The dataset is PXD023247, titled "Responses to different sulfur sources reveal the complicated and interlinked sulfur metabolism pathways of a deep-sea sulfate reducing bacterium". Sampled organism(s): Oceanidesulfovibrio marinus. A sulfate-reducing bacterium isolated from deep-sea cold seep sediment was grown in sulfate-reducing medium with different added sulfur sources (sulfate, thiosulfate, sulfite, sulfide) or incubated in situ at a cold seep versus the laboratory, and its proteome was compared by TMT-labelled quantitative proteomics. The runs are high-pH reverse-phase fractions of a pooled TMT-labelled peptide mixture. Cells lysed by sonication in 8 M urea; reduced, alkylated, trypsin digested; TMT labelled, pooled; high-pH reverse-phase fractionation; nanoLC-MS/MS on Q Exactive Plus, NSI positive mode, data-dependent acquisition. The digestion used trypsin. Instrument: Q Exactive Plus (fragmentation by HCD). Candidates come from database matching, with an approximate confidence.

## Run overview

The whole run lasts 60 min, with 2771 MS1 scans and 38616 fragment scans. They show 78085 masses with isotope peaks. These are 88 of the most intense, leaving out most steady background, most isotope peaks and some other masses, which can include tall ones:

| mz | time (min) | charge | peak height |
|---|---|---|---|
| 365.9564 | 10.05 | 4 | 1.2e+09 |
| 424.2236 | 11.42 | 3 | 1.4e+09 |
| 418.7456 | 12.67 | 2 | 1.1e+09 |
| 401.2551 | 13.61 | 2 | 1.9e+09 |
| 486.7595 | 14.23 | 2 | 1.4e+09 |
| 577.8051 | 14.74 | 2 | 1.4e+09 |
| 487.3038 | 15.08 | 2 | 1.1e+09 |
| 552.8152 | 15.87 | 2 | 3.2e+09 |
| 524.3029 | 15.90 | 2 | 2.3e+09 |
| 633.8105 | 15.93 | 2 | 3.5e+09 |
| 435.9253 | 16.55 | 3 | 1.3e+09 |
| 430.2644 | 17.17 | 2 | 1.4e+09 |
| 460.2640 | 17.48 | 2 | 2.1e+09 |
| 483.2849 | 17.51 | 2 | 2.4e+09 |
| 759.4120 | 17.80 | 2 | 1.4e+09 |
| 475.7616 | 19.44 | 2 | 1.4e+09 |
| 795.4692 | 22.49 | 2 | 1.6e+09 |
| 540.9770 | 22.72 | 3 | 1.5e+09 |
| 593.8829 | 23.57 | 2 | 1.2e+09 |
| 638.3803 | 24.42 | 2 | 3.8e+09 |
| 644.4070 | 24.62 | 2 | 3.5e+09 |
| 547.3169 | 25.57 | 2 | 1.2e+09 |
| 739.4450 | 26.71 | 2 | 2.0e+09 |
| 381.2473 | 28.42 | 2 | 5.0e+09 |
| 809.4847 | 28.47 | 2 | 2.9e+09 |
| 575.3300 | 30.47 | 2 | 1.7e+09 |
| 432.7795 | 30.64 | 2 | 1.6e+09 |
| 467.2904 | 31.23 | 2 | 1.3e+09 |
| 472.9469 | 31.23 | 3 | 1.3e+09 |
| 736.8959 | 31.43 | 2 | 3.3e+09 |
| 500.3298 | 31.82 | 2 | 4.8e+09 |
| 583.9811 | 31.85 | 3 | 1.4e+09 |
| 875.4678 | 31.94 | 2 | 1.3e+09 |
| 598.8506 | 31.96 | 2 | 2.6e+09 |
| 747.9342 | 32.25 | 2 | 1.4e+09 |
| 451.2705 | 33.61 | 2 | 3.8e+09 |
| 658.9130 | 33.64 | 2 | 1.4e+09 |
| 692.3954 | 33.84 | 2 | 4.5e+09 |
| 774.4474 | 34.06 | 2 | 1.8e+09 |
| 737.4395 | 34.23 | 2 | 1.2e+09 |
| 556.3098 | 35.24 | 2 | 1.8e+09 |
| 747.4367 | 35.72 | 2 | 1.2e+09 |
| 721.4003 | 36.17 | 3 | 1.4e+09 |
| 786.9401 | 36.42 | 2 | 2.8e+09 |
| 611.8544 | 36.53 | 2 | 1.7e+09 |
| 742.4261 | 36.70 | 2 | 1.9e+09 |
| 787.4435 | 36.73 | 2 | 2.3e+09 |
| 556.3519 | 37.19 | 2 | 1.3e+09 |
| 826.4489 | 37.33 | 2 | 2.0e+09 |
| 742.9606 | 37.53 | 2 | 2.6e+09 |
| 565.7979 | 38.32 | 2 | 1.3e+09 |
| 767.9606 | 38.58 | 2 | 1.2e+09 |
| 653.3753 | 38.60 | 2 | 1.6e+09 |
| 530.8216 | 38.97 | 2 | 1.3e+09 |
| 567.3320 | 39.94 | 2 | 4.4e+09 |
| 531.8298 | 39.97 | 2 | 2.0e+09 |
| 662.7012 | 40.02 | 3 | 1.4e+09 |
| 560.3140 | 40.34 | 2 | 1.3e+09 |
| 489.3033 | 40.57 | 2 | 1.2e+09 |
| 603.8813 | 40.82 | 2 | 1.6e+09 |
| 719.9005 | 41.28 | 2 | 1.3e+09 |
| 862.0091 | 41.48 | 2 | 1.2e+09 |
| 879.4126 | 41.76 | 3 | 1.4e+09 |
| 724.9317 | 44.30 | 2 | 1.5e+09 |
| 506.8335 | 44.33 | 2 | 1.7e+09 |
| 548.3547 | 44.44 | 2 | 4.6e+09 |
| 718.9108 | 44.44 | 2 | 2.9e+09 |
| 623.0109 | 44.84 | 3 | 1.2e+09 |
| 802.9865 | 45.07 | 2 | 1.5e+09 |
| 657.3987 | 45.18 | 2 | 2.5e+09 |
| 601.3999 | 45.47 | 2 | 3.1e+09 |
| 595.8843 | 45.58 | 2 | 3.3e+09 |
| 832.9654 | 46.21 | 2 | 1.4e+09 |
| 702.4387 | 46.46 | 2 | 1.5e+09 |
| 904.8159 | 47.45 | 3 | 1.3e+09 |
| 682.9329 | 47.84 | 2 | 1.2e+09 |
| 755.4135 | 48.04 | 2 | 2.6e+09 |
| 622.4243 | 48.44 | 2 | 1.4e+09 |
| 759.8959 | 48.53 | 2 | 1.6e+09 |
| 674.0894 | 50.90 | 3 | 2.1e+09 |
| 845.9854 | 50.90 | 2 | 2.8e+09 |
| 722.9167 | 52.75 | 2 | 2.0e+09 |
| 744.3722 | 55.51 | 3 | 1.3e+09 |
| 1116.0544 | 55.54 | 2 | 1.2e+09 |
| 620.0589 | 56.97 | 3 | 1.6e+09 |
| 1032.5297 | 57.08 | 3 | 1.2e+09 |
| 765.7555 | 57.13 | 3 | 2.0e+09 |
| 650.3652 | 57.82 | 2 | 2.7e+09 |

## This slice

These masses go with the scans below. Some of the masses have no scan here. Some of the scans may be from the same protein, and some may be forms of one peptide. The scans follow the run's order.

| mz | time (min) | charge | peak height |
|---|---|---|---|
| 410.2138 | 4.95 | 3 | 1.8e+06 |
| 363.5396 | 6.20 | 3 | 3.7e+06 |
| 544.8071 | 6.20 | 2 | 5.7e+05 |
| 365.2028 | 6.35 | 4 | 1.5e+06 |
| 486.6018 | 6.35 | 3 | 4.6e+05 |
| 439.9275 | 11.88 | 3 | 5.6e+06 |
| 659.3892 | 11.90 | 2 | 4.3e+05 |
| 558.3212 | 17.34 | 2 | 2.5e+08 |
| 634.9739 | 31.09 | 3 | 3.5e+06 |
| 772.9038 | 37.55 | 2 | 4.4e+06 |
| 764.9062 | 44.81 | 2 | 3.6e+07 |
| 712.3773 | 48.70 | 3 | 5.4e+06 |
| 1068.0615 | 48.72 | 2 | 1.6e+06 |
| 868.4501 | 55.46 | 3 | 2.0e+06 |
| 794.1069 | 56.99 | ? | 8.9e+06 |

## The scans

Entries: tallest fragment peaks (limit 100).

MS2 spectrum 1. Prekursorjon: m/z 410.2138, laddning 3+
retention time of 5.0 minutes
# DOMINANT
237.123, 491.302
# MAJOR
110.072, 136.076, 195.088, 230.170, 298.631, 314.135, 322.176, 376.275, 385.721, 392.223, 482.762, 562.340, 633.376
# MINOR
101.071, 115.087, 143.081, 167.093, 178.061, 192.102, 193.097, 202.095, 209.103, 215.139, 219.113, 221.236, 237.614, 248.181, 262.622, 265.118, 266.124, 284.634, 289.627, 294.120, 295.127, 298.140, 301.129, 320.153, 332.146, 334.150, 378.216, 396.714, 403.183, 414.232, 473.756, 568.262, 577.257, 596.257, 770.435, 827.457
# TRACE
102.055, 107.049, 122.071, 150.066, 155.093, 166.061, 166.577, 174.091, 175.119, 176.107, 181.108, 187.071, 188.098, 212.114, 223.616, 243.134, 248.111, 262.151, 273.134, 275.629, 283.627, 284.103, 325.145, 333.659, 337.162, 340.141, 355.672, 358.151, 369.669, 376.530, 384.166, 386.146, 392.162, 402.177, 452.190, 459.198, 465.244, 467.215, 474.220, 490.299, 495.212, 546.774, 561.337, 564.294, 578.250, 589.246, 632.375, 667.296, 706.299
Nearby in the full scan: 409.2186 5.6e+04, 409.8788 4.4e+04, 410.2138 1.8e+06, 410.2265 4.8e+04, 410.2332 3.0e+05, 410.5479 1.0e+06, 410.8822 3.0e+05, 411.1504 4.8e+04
Possible identities:
#1 TYHGHAADK[TMT6plex] [confident]
Protein: Small ribosomal subunit protein uS19 (rpsS, A0A6P1ZCM3)
Identified fragments: {"y1 +K[TMT6plex]": 376.275, "y2 +D": 491.302, "y3 +A": 562.340, "y4 +A": 633.376, "y5 +H": 770.435, "y5^2": 385.721, "y6 +G": 827.457, "y6^2": 414.232, "y7^2 +H": 482.762, "y7^3": 322.176, "y8^2 +Y": 564.294, "y8^3": 376.530, "b2 +TY": 265.118, "b3 +H": 402.177, "b4 +G": 459.198, "b5 +H": 596.257, "b5^2": 298.631, "b6 +A": 667.296, "b6^2": 334.150, "b7^2 +A": 369.669, "y7-18^2": 473.756, "b3-18": 384.166, "b5-18": 578.250, "b5-18^2": 289.627, "b6-18^2": 325.145, "a2": 237.123, "a5": 568.262, "int. AA-28": 115.087, "int. AA": 143.081, "int. HG-28": 167.093, "int. HA-28": 181.108, "int. AD": 187.071, "int. HG": 195.088, "int. HA": 209.103, "int. GHA": 266.124, "int. YH-28": 273.134, "int. YH": 301.129, "int. HGH": 332.146, "int. GHAA": 337.162, "int. YHG": 358.151, "int. HGHA": 403.183, "int. YHGH": 495.212, "imm H": 110.072, "imm Y": 136.076, "intact tag": 230.170}

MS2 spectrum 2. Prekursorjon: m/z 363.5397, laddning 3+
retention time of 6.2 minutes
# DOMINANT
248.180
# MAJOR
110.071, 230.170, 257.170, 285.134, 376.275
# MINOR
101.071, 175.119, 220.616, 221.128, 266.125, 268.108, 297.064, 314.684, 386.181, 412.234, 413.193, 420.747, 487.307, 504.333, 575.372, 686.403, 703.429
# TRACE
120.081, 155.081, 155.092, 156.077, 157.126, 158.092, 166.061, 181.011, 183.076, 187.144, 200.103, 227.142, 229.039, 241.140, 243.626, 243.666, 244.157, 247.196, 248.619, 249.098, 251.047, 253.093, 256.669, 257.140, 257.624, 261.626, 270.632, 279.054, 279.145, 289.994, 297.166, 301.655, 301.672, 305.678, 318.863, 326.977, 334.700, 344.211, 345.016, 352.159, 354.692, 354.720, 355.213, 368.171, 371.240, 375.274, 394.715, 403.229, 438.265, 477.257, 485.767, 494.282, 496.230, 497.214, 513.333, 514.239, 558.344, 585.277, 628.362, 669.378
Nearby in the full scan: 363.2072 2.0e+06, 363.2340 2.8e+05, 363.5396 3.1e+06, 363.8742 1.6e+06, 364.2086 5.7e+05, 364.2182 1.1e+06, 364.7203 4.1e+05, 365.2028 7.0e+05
Possible identities:
#1 TFHQAQK[TMT6plex] [confident]
Protein: Histidinol dehydrogenase (hisD, A0ABX6NEK1)
Identified fragments: {"y1 +K[TMT6plex]": 376.275, "y2 +Q": 504.333, "y3 +A": 575.372, "y4 +Q": 703.429, "y5^2 +H": 420.747, "y6^2 +F": 494.282, "b3 +TFH": 386.181, "b4 +Q": 514.239, "b4^2": 257.624, "b5 +A": 585.277, "y2-17": 487.307, "y2-17^2": 244.157, "y3-17": 558.344, "y4-17": 686.403, "y5-17^2": 412.234, "y6-17^2": 485.767, "b3-18": 368.171, "b4-18": 496.230, "b4-17": 497.214, "b4-18^2": 248.619, "a2": 221.128, "int. FHQ": 413.193, "imm Q": 101.071, "imm H": 110.071, "imm F": 120.081, "intact tag": 230.170}

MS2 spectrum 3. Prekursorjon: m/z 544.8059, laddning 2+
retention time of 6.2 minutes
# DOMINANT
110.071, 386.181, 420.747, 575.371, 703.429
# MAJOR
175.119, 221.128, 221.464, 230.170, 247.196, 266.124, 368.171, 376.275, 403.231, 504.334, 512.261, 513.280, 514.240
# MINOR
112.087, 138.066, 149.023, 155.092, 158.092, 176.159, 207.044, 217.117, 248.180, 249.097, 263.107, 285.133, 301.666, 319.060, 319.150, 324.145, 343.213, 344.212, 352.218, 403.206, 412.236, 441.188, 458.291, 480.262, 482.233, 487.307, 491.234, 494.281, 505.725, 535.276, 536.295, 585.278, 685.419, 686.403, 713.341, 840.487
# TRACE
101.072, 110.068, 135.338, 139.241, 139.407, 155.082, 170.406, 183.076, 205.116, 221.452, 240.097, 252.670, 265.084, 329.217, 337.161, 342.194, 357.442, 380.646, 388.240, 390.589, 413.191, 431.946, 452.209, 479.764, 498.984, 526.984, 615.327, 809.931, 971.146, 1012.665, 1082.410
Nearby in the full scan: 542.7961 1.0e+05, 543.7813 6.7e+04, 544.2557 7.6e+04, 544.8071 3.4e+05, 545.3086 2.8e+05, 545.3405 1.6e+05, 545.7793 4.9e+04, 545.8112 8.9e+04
The same neutral mass as scan 2, in a different charge state and at about the same time. Recurring here: scan 2's b4, b5, y1, y2, y3, y4, y5^2 and y6^2.
Possible identities:
#1 TFHQAQK[TMT6plex] [confident]
Protein: Histidinol dehydrogenase (hisD, A0ABX6NEK1)
Identified fragments: {"y1 +K[TMT6plex]": 376.275, "y2 +Q": 504.334, "y3 +A": 575.371, "y4 +Q": 703.429, "y4^2": 352.218, "y5 +H": 840.487, "y5^2": 420.747, "y6^2 +F": 494.281, "b3 +TFH": 386.181, "b4 +Q": 514.240, "b5 +A": 585.278, "b6 +Q": 713.341, "y2-17": 487.307, "y4-18": 685.419, "y4-17": 686.403, "y5-17^2": 412.236, "b3-18": 368.171, "a2": 221.128, "precursor-17^2": 536.295, "int. HQ": 266.124, "int. FH": 285.133, "int. HQA": 337.161, "int. FHQ": 413.191, "imm Q": 101.072, "imm H": 110.071, "intact tag": 230.170}

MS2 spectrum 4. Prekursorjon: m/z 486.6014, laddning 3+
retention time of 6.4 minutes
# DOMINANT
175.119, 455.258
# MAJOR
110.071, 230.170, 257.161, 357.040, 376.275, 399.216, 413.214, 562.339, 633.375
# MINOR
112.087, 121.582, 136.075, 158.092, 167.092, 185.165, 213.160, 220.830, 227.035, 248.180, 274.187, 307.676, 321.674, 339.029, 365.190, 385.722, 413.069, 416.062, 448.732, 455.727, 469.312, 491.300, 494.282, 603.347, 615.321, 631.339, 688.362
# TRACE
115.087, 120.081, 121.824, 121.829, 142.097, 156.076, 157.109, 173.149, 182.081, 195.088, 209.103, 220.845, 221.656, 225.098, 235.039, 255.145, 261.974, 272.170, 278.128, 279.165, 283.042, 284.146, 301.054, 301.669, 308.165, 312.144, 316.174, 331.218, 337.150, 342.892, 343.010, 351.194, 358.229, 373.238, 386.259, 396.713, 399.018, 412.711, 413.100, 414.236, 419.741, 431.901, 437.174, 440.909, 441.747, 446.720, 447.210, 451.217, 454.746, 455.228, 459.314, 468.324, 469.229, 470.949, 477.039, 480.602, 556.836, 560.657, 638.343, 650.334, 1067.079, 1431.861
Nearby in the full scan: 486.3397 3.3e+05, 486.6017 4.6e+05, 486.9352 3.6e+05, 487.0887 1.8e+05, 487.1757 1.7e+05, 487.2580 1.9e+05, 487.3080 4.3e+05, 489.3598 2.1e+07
Against scan 1, this peptide measures about 229.16 Da heavier. Recurring here: that scan's y1, y2, y3, y4, y5^2 and y6^2. Moved by the same mass, divided by the ion's charge: that scan's b2 to 494.282, b3 to 631.339, b4 to 688.362, b5^2 to 413.214, b6^2 to 448.732.
Possible identities:
#1 [TMT6plex]-TYHGHAADK[TMT6plex] [confident]
Protein: Small ribosomal subunit protein uS19 (rpsS, A0A6P1ZCM3)
Identified fragments: {"y1 +K[TMT6plex]": 376.275, "y2 +D": 491.300, "y3 +A": 562.339, "y4 +A": 633.375, "y5^2 +H": 385.722, "y6^2 +G": 414.236, "b1 +[TMT6plex]-T": 331.218, "b2 +Y": 494.282, "b3 +H": 631.339, "b3^2": 316.174, "b4 +G": 688.362, "b5^2 +H": 413.214, "b6^2 +A": 448.732, "a3": 603.347, "precursor-18^3": 480.602, "imm H": 110.071, "imm Y": 136.075, "intact tag": 230.170}

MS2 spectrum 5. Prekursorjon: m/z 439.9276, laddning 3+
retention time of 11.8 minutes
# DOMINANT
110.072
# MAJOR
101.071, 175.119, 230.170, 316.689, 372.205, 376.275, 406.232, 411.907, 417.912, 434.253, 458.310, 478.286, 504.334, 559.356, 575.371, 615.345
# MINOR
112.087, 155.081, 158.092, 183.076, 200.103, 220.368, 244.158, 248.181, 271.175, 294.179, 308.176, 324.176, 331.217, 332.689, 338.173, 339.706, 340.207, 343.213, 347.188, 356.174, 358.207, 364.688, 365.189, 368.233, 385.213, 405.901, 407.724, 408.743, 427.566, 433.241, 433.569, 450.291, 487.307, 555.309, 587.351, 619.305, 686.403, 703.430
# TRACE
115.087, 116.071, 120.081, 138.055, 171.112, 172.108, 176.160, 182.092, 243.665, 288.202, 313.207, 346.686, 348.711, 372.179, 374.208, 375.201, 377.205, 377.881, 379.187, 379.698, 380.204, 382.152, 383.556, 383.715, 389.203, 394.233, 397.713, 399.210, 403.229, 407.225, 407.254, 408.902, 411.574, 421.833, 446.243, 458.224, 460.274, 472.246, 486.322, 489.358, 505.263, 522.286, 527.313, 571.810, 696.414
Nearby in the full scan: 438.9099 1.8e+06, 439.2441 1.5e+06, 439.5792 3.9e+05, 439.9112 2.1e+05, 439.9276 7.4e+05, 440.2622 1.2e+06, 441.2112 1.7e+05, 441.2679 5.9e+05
Compared with scan 2, this peptide measures about 229.16 Da heavier. Recurring here: scan 2's y1, y2, y3 and y4. Shifted by that mass, divided by the ion's charge: that scan's b3 to 615.345, b4^2 to 372.205.
Possible identities:
#1 [TMT6plex]-TFHQAQK[TMT6plex] [confident]
Protein: Histidinol dehydrogenase (hisD, A0ABX6NEK1)
Identified fragments: {"y1 +K[TMT6plex]": 376.275, "y2 +Q": 504.334, "y3 +A": 575.371, "y4 +Q": 703.430, "b1 +[TMT6plex]-T": 331.217, "b2 +F": 478.286, "b3 +H": 615.345, "b3^2": 308.176, "b4^2 +Q": 372.205, "b5^2 +A": 407.724, "y2-18": 486.322, "y2-17": 487.307, "y2-17^2": 244.158, "y4-17": 686.403, "b2-18": 460.274, "b5-17^2": 399.210, "a2": 450.291, "a3": 587.351, "precursor-17^3": 434.253, "int. QA-28": 172.108, "int. QA": 200.103, "imm Q": 101.071, "imm H": 110.072, "imm F": 120.081, "intact tag": 230.170}
Probably co-isolated: [TMT6plex]-M[Oxidation]QNHTGLLR, charge 3, m/z 438.91; its peaks: y1 175.119, y2 288.202, y4 458.310, b2 505.263, y5 559.356, b3 619.305, y6 696.414

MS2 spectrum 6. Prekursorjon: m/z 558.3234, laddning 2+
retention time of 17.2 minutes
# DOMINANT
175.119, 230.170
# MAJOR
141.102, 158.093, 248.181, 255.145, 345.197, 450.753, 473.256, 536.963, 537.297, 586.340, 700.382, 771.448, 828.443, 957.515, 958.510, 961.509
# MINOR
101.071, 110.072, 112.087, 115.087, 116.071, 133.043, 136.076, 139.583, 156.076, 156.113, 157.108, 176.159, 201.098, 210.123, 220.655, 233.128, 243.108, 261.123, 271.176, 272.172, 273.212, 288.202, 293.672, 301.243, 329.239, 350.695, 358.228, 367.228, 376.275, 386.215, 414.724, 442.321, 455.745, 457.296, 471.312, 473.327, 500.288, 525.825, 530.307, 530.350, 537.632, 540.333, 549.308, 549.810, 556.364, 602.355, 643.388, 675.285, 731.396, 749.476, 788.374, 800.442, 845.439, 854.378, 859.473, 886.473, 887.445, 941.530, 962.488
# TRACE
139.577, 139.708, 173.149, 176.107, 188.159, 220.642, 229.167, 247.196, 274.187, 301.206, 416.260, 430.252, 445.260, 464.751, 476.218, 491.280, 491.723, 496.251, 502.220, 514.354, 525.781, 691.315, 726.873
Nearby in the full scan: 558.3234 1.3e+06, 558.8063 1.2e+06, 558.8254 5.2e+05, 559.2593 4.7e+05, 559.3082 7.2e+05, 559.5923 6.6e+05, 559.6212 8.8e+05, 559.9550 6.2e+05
Possible identities:
#1 [TMT6plex]-DQINQLR [confident]
Protein: RsbT co-antagonist protein RsbRD N-terminal domain-containing protein (DQK91_17330, A0A6P1ZC14)
Identified fragments: {"y1 +R": 175.119, "y2 +L": 288.202, "y3 +Q": 416.260, "y4 +N": 530.307, "y5 +I": 643.388, "y6 +Q": 771.448, "b1 +[TMT6plex]-D": 345.197, "b2 +Q": 473.256, "b3 +I": 586.340, "b4 +N": 700.382, "b5 +Q": 828.443, "b6 +L": 941.530, "y1-18": 157.108, "y1-17": 158.093, "y2-17": 271.176, "a2": 445.260, "a5": 800.442, "precursor-17^2": 549.810, "imm Q": 101.071, "imm R-17": 112.087, "intact tag": 230.170}
Probably co-isolated: [TMT6plex]-VIC[Carbamidomethyl]ENPR, charge 2, m/z 558.81; its peaks: y2 272.172, y3 386.215, b2 442.321, b3 602.355, y5 675.285, b4 731.396, y6 788.374, b5 845.439

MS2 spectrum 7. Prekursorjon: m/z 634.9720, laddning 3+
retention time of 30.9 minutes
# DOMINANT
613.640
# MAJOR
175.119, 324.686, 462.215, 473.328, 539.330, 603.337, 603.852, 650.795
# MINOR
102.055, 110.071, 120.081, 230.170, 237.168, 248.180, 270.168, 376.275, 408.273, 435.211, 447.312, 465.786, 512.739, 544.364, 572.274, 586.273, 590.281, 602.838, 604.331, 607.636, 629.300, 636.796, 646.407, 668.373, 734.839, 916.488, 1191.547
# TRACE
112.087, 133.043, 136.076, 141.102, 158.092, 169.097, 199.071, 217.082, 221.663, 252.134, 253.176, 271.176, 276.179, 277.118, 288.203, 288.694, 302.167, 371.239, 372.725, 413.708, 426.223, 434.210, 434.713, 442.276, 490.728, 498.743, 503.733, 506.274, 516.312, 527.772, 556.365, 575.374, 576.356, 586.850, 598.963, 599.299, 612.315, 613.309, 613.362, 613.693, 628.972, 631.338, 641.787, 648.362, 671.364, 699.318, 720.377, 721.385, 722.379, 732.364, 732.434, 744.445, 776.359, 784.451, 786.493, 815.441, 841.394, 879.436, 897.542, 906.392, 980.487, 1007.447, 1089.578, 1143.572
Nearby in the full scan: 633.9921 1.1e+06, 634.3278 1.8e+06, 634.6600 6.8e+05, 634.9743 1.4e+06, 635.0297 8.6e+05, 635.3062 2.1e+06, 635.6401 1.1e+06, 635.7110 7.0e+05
Possible identities:
#1 [TMT6plex]-RFDC[Carbamidomethyl]DTFEPAM[Oxidation]LR [confident]
Protein: Histidinol dehydrogenase (hisD, A0ABX6NEK1)
Identified fragments: {"y1 +R": 175.119, "y2 +L": 288.203, "y4 +AM[Oxidation]": 506.274, "y5^2 +P": 302.167, "y6 +E": 732.364, "y7 +F": 879.436, "y8 +T": 980.487, "b3 +[TMT6plex]-RFD": 648.362, "b3^2": 324.686, "b5^2 +C[Carbamidomethyl]D": 462.215, "b6^2 +T": 512.739, "b7^2 +F": 586.273, "b8^2 +E": 650.795, "b9^2 +P": 699.318, "b10^2 +A": 734.839, "y1-17": 158.092, "y2-17": 271.176, "y3-64": 371.239, "y4-64": 442.276, "y5-64": 539.330, "y5-64^2": 270.168, "y6-64": 668.373, "y7-64": 815.441, "y8-64": 916.488, "y10-64": 1191.547, "b2-17": 516.312, "b3-17": 631.338, "b5-17": 906.392, "b6-17": 1007.447, "b6-18^2": 503.733, "b8-18^2": 641.787, "precursor-64^3": 613.640, "precursor-18^3": 628.972, "precursor-17^3": 629.300, "imm E": 102.055, "imm R-17": 112.087, "imm F": 120.081, "imm C(cam)": 133.043, "intact tag": 230.170}

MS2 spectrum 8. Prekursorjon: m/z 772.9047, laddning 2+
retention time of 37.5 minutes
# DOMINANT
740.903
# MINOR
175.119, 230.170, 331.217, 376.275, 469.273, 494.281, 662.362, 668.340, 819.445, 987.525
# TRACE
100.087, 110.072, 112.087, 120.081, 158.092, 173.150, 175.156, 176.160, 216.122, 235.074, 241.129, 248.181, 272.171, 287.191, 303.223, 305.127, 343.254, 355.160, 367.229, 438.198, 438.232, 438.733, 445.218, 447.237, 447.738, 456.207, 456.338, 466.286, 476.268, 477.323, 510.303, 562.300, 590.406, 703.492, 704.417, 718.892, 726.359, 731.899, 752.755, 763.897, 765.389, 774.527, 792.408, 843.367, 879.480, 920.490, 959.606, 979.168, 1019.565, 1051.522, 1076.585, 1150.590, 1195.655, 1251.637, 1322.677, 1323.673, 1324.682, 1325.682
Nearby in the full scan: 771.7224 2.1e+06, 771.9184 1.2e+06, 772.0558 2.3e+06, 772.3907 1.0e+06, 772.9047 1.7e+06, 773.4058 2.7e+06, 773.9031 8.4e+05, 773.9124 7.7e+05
Possible identities:
#1 [TMT6plex]-TYPLDTVGFM[Oxidation]R [confident]
Protein: RsbT co-antagonist protein RsbRD N-terminal domain-containing protein (DQK91_17330, A0A6P1ZC14)
Identified fragments: {"y1 +R": 175.119, "y6": 726.359, "y9 +PLD": 1051.522, "b1 +[TMT6plex]-T": 331.217, "b2 +Y": 494.281, "b4 +PL": 704.417, "b5 +D": 819.445, "b6 +T": 920.490, "b7 +V": 1019.565, "b8 +G": 1076.585, "y1-17": 158.092, "y2-17": 305.127, "y6-64": 662.362, "y9-64": 987.525, "y10-64": 1150.590, "b2-18": 476.268, "a1": 303.223, "a2": 466.286, "precursor-64^2": 740.903, "precursor-18^2": 763.897, "imm R-17": 112.087, "imm F": 120.081, "intact tag": 230.170}

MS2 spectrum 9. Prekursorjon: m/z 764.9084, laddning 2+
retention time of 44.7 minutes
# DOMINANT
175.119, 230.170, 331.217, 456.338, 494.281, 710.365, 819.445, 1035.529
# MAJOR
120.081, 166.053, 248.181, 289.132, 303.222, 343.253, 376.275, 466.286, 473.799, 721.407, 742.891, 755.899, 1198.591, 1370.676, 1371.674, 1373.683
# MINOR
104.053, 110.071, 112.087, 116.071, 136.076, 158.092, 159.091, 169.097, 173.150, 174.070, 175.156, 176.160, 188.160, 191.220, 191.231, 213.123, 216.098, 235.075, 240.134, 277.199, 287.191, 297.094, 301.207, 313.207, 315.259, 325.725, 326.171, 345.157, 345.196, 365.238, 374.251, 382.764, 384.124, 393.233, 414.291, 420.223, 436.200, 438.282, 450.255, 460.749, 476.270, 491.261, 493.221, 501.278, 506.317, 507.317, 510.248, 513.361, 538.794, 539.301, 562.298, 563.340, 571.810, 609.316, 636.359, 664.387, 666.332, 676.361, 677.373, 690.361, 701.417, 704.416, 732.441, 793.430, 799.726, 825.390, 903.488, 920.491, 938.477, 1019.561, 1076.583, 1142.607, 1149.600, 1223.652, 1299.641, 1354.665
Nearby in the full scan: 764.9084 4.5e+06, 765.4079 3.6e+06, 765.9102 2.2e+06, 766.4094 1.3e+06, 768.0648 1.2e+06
Relative to scan 8, the neutral mass is about 15.99 Da lighter. Shared peaks include that scan's b1, b2, b4, b5, b6, b7, b8 and y1. Shifted by that mass: that scan's y6 to 710.365, y9 to 1035.529.
Possible identities:
#1 [TMT6plex]-TYPLDTVGFMR [confident]
Protein: RsbT co-antagonist protein RsbRD N-terminal domain-containing protein (DQK91_17330, A0A6P1ZC14)
Identified fragments: {"y1 +R": 175.119, "y4 +GFM": 510.248, "y5 +V": 609.316, "y6 +T": 710.365, "y7 +D": 825.390, "y8 +L": 938.477, "y9 +P": 1035.529, "y10 +Y": 1198.591, "b1 +[TMT6plex]-T": 331.217, "b2 +Y": 494.281, "b4 +PL": 704.416, "b5 +D": 819.445, "b6 +T": 920.491, "b7 +V": 1019.561, "b8 +G": 1076.583, "b9 +F": 1223.652, "y1-17": 158.092, "y2-17": 289.132, "y3-17": 436.200, "y4-17": 493.221, "b2-18": 476.270, "a1": 303.222, "a2": 466.286, "a3": 563.340, "precursor-18^2": 755.899, "int. PLD": 326.171, "imm M": 104.053, "imm R-17": 112.087, "imm F": 120.081, "imm Y": 136.076, "intact tag": 230.170}

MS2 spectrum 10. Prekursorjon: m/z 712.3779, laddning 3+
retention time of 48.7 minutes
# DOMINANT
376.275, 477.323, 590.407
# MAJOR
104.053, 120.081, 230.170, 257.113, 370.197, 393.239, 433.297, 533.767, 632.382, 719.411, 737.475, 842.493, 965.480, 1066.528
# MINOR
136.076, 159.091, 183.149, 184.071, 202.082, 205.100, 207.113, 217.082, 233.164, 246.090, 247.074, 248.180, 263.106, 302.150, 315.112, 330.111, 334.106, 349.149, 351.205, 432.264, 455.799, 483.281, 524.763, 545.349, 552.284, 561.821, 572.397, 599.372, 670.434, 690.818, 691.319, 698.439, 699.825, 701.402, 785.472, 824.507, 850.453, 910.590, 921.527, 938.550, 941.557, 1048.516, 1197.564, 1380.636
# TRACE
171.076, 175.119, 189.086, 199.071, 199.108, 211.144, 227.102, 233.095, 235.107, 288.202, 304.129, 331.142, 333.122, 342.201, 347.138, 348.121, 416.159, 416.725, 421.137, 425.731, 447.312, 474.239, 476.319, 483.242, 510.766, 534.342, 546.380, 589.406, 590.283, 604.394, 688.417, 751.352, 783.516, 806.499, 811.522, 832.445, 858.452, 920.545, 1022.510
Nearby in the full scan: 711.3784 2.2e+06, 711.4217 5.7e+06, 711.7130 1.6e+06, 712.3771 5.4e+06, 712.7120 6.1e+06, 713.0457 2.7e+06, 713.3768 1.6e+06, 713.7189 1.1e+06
Possible identities:
#1 [TMT6plex]-TTLSSMDTMNSFLTK[TMT6plex] [confident]
Protein: Flagellar hook-associated protein 2 (E8L03_09570, A0ABX6NHI2)
Identified fragments: {"y1 +K[TMT6plex]": 376.275, "y2 +T": 477.323, "y3 +L": 590.407, "y4 +F": 737.475, "y5 +S": 824.507, "y6 +N": 938.550, "b2 +[TMT6plex]-TT": 432.264, "b3 +L": 545.349, "b4 +S": 632.382, "b5 +S": 719.411, "b6 +M": 850.453, "b7 +D": 965.480, "b8 +T": 1066.528, "b9 +M": 1197.564, "y3-18": 572.397, "y5-18": 806.499, "y6-18": 920.545, "y6-17": 921.527, "b5-18": 701.402, "b6-18": 832.445, "b8-18": 1048.516, "b11-18": 1380.636, "int. NS-18": 184.071, "int. DT-28": 189.086, "int. DT-18": 199.071, "int. NS": 202.082, "int. TM-28": 205.100, "int. SF-28": 207.113, "int. DT": 217.082, "int. TM": 233.095, "int. SF": 235.107, "int. MN": 246.090, "int. MD": 247.074, "int. MNS-18": 315.112, "int. MDT-18": 330.111, "int. NSF-18": 331.142, "int. MNS": 333.122, "int. SMD": 334.106, "int. TMN": 347.138, "int. MDT": 348.121, "int. NSF": 349.149, "int. SSMD": 421.137, "imm M": 104.053, "imm F": 120.081, "intact tag": 230.170}

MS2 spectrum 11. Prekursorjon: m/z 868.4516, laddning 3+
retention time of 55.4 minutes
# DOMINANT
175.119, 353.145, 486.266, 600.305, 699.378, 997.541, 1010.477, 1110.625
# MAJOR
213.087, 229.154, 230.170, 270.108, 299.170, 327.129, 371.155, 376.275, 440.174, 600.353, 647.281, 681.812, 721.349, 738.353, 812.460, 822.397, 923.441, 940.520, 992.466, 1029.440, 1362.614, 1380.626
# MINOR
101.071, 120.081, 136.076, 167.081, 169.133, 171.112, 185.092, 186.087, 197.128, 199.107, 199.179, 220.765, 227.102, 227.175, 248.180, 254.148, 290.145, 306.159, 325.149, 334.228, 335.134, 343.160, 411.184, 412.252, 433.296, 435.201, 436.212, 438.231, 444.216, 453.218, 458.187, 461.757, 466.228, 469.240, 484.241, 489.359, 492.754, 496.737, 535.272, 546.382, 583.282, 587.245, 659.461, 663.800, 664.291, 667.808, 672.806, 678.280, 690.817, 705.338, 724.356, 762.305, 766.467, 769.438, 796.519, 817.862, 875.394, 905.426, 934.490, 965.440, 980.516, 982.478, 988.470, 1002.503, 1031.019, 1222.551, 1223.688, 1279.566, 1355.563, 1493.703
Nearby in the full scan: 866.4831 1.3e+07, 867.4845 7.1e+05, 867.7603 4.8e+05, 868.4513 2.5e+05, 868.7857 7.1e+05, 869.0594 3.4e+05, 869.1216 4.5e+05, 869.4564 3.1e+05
Possible identities:
#1 [TMT6plex]-SW[Dioxidation]WTTSPDGTILGQIVNPVDR [fairly confident]
#2 [TMT6plex]-SWW[Dioxidation]TTSPDGTILGQIVNPVDR [doubtful]
Too few site-determining ions to place the modification firmly.
Protein: Histidinol dehydrogenase (hisD, A0ABX6NEK1)
Identified fragments for the first candidate: {"y1 +R": 175.119, "y2 +D": 290.145, "y4 +PV": 486.266, "y5 +N": 600.305, "y6 +V": 699.378, "y7 +I": 812.460, "y8 +Q": 940.520, "y9 +G": 997.541, "y10 +L": 1110.625, "b2 +[TMT6plex]-SW[Dioxidation]": 535.272, "b3 +W": 721.349, "b4 +T": 822.397, "b5 +T": 923.441, "b6 +S": 1010.477, "b8 +PD": 1222.551, "b9 +G": 1279.566, "b10 +T": 1380.626, "b11 +I": 1493.703, "y4-17": 469.240, "y5-17": 583.282, "y8-18^2": 461.757, "y9-17": 980.516, "b5-18": 905.426, "b6-18": 992.466, "b10-18": 1362.614, "a6": 982.478, "int. SP-18": 167.081, "int. PV-28": 169.133, "int. LG": 171.112, "int. SP": 185.092, "int. GQ": 186.087, "int. PV": 197.128, "int. IL-28": 199.179, "int. PD": 213.087, "int. IL": 227.175, "int. PDG": 270.108, "int. LGQ": 299.170, "int. PDGT": 371.155, "int. ILGQ": 412.252, "int. PDGTI": 484.241, "imm Q": 101.071, "intact tag": 230.170}

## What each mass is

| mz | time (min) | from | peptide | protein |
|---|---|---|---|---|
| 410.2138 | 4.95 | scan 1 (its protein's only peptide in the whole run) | TYHGHAADK[TMT6plex] | rpsS (rests on one peptide) |
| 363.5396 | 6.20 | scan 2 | TFHQAQK[TMT6plex] | hisD |
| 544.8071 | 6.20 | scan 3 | TFHQAQK[TMT6plex] | hisD |
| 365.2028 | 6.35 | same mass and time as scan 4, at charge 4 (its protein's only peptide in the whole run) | [TMT6plex]-TYHGHAADK[TMT6plex] | rpsS (rests on one peptide) |
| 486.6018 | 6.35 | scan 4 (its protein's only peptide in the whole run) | [TMT6plex]-TYHGHAADK[TMT6plex] | rpsS (rests on one peptide) |
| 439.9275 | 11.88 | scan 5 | [TMT6plex]-TFHQAQK[TMT6plex] | hisD |
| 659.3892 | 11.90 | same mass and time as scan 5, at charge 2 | [TMT6plex]-TFHQAQK[TMT6plex] | hisD |
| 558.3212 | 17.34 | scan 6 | [TMT6plex]-DQINQLR | RsbT co-antagonist protein RsbRD N-terminal domain-containing protein (A0A6P1ZC14) |
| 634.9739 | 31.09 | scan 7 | [TMT6plex]-RFDC[Carbamidomethyl]DTFEPAM[Oxidation]LR | hisD |
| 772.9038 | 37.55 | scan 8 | [TMT6plex]-TYPLDTVGFM[Oxidation]R | RsbT co-antagonist protein RsbRD N-terminal domain-containing protein (A0A6P1ZC14) |
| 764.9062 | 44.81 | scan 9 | [TMT6plex]-TYPLDTVGFMR | RsbT co-antagonist protein RsbRD N-terminal domain-containing protein (A0A6P1ZC14) |
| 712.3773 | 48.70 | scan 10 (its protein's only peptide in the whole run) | [TMT6plex]-TTLSSMDTMNSFLTK[TMT6plex] | Flagellar hook-associated protein 2 (A0ABX6NHI2) (rests on one peptide) |
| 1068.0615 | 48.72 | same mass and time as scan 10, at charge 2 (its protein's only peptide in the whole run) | [TMT6plex]-TTLSSMDTMNSFLTK[TMT6plex] | Flagellar hook-associated protein 2 (A0ABX6NHI2) (rests on one peptide) |
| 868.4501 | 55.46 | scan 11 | [TMT6plex]-SW[Dioxidation]WTTSPDGTILGQIVNPVDR (site uncertain) | hisD |
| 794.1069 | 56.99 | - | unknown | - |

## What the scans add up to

- Scans 2, 3, 5, 7 and 11: 3 peptides of Histidinol dehydrogenase (hisD, A0ABX6NEK1). These scans cover residues 56-68, 101-107 and 110-130 of its 439 residues.
- Scans 6, 8 and 9: 2 peptides of RsbT co-antagonist protein RsbRD N-terminal domain-containing protein (DQK91_17330, A0A6P1ZC14). These scans cover residues 25-35 and 142-148 of its 179 residues.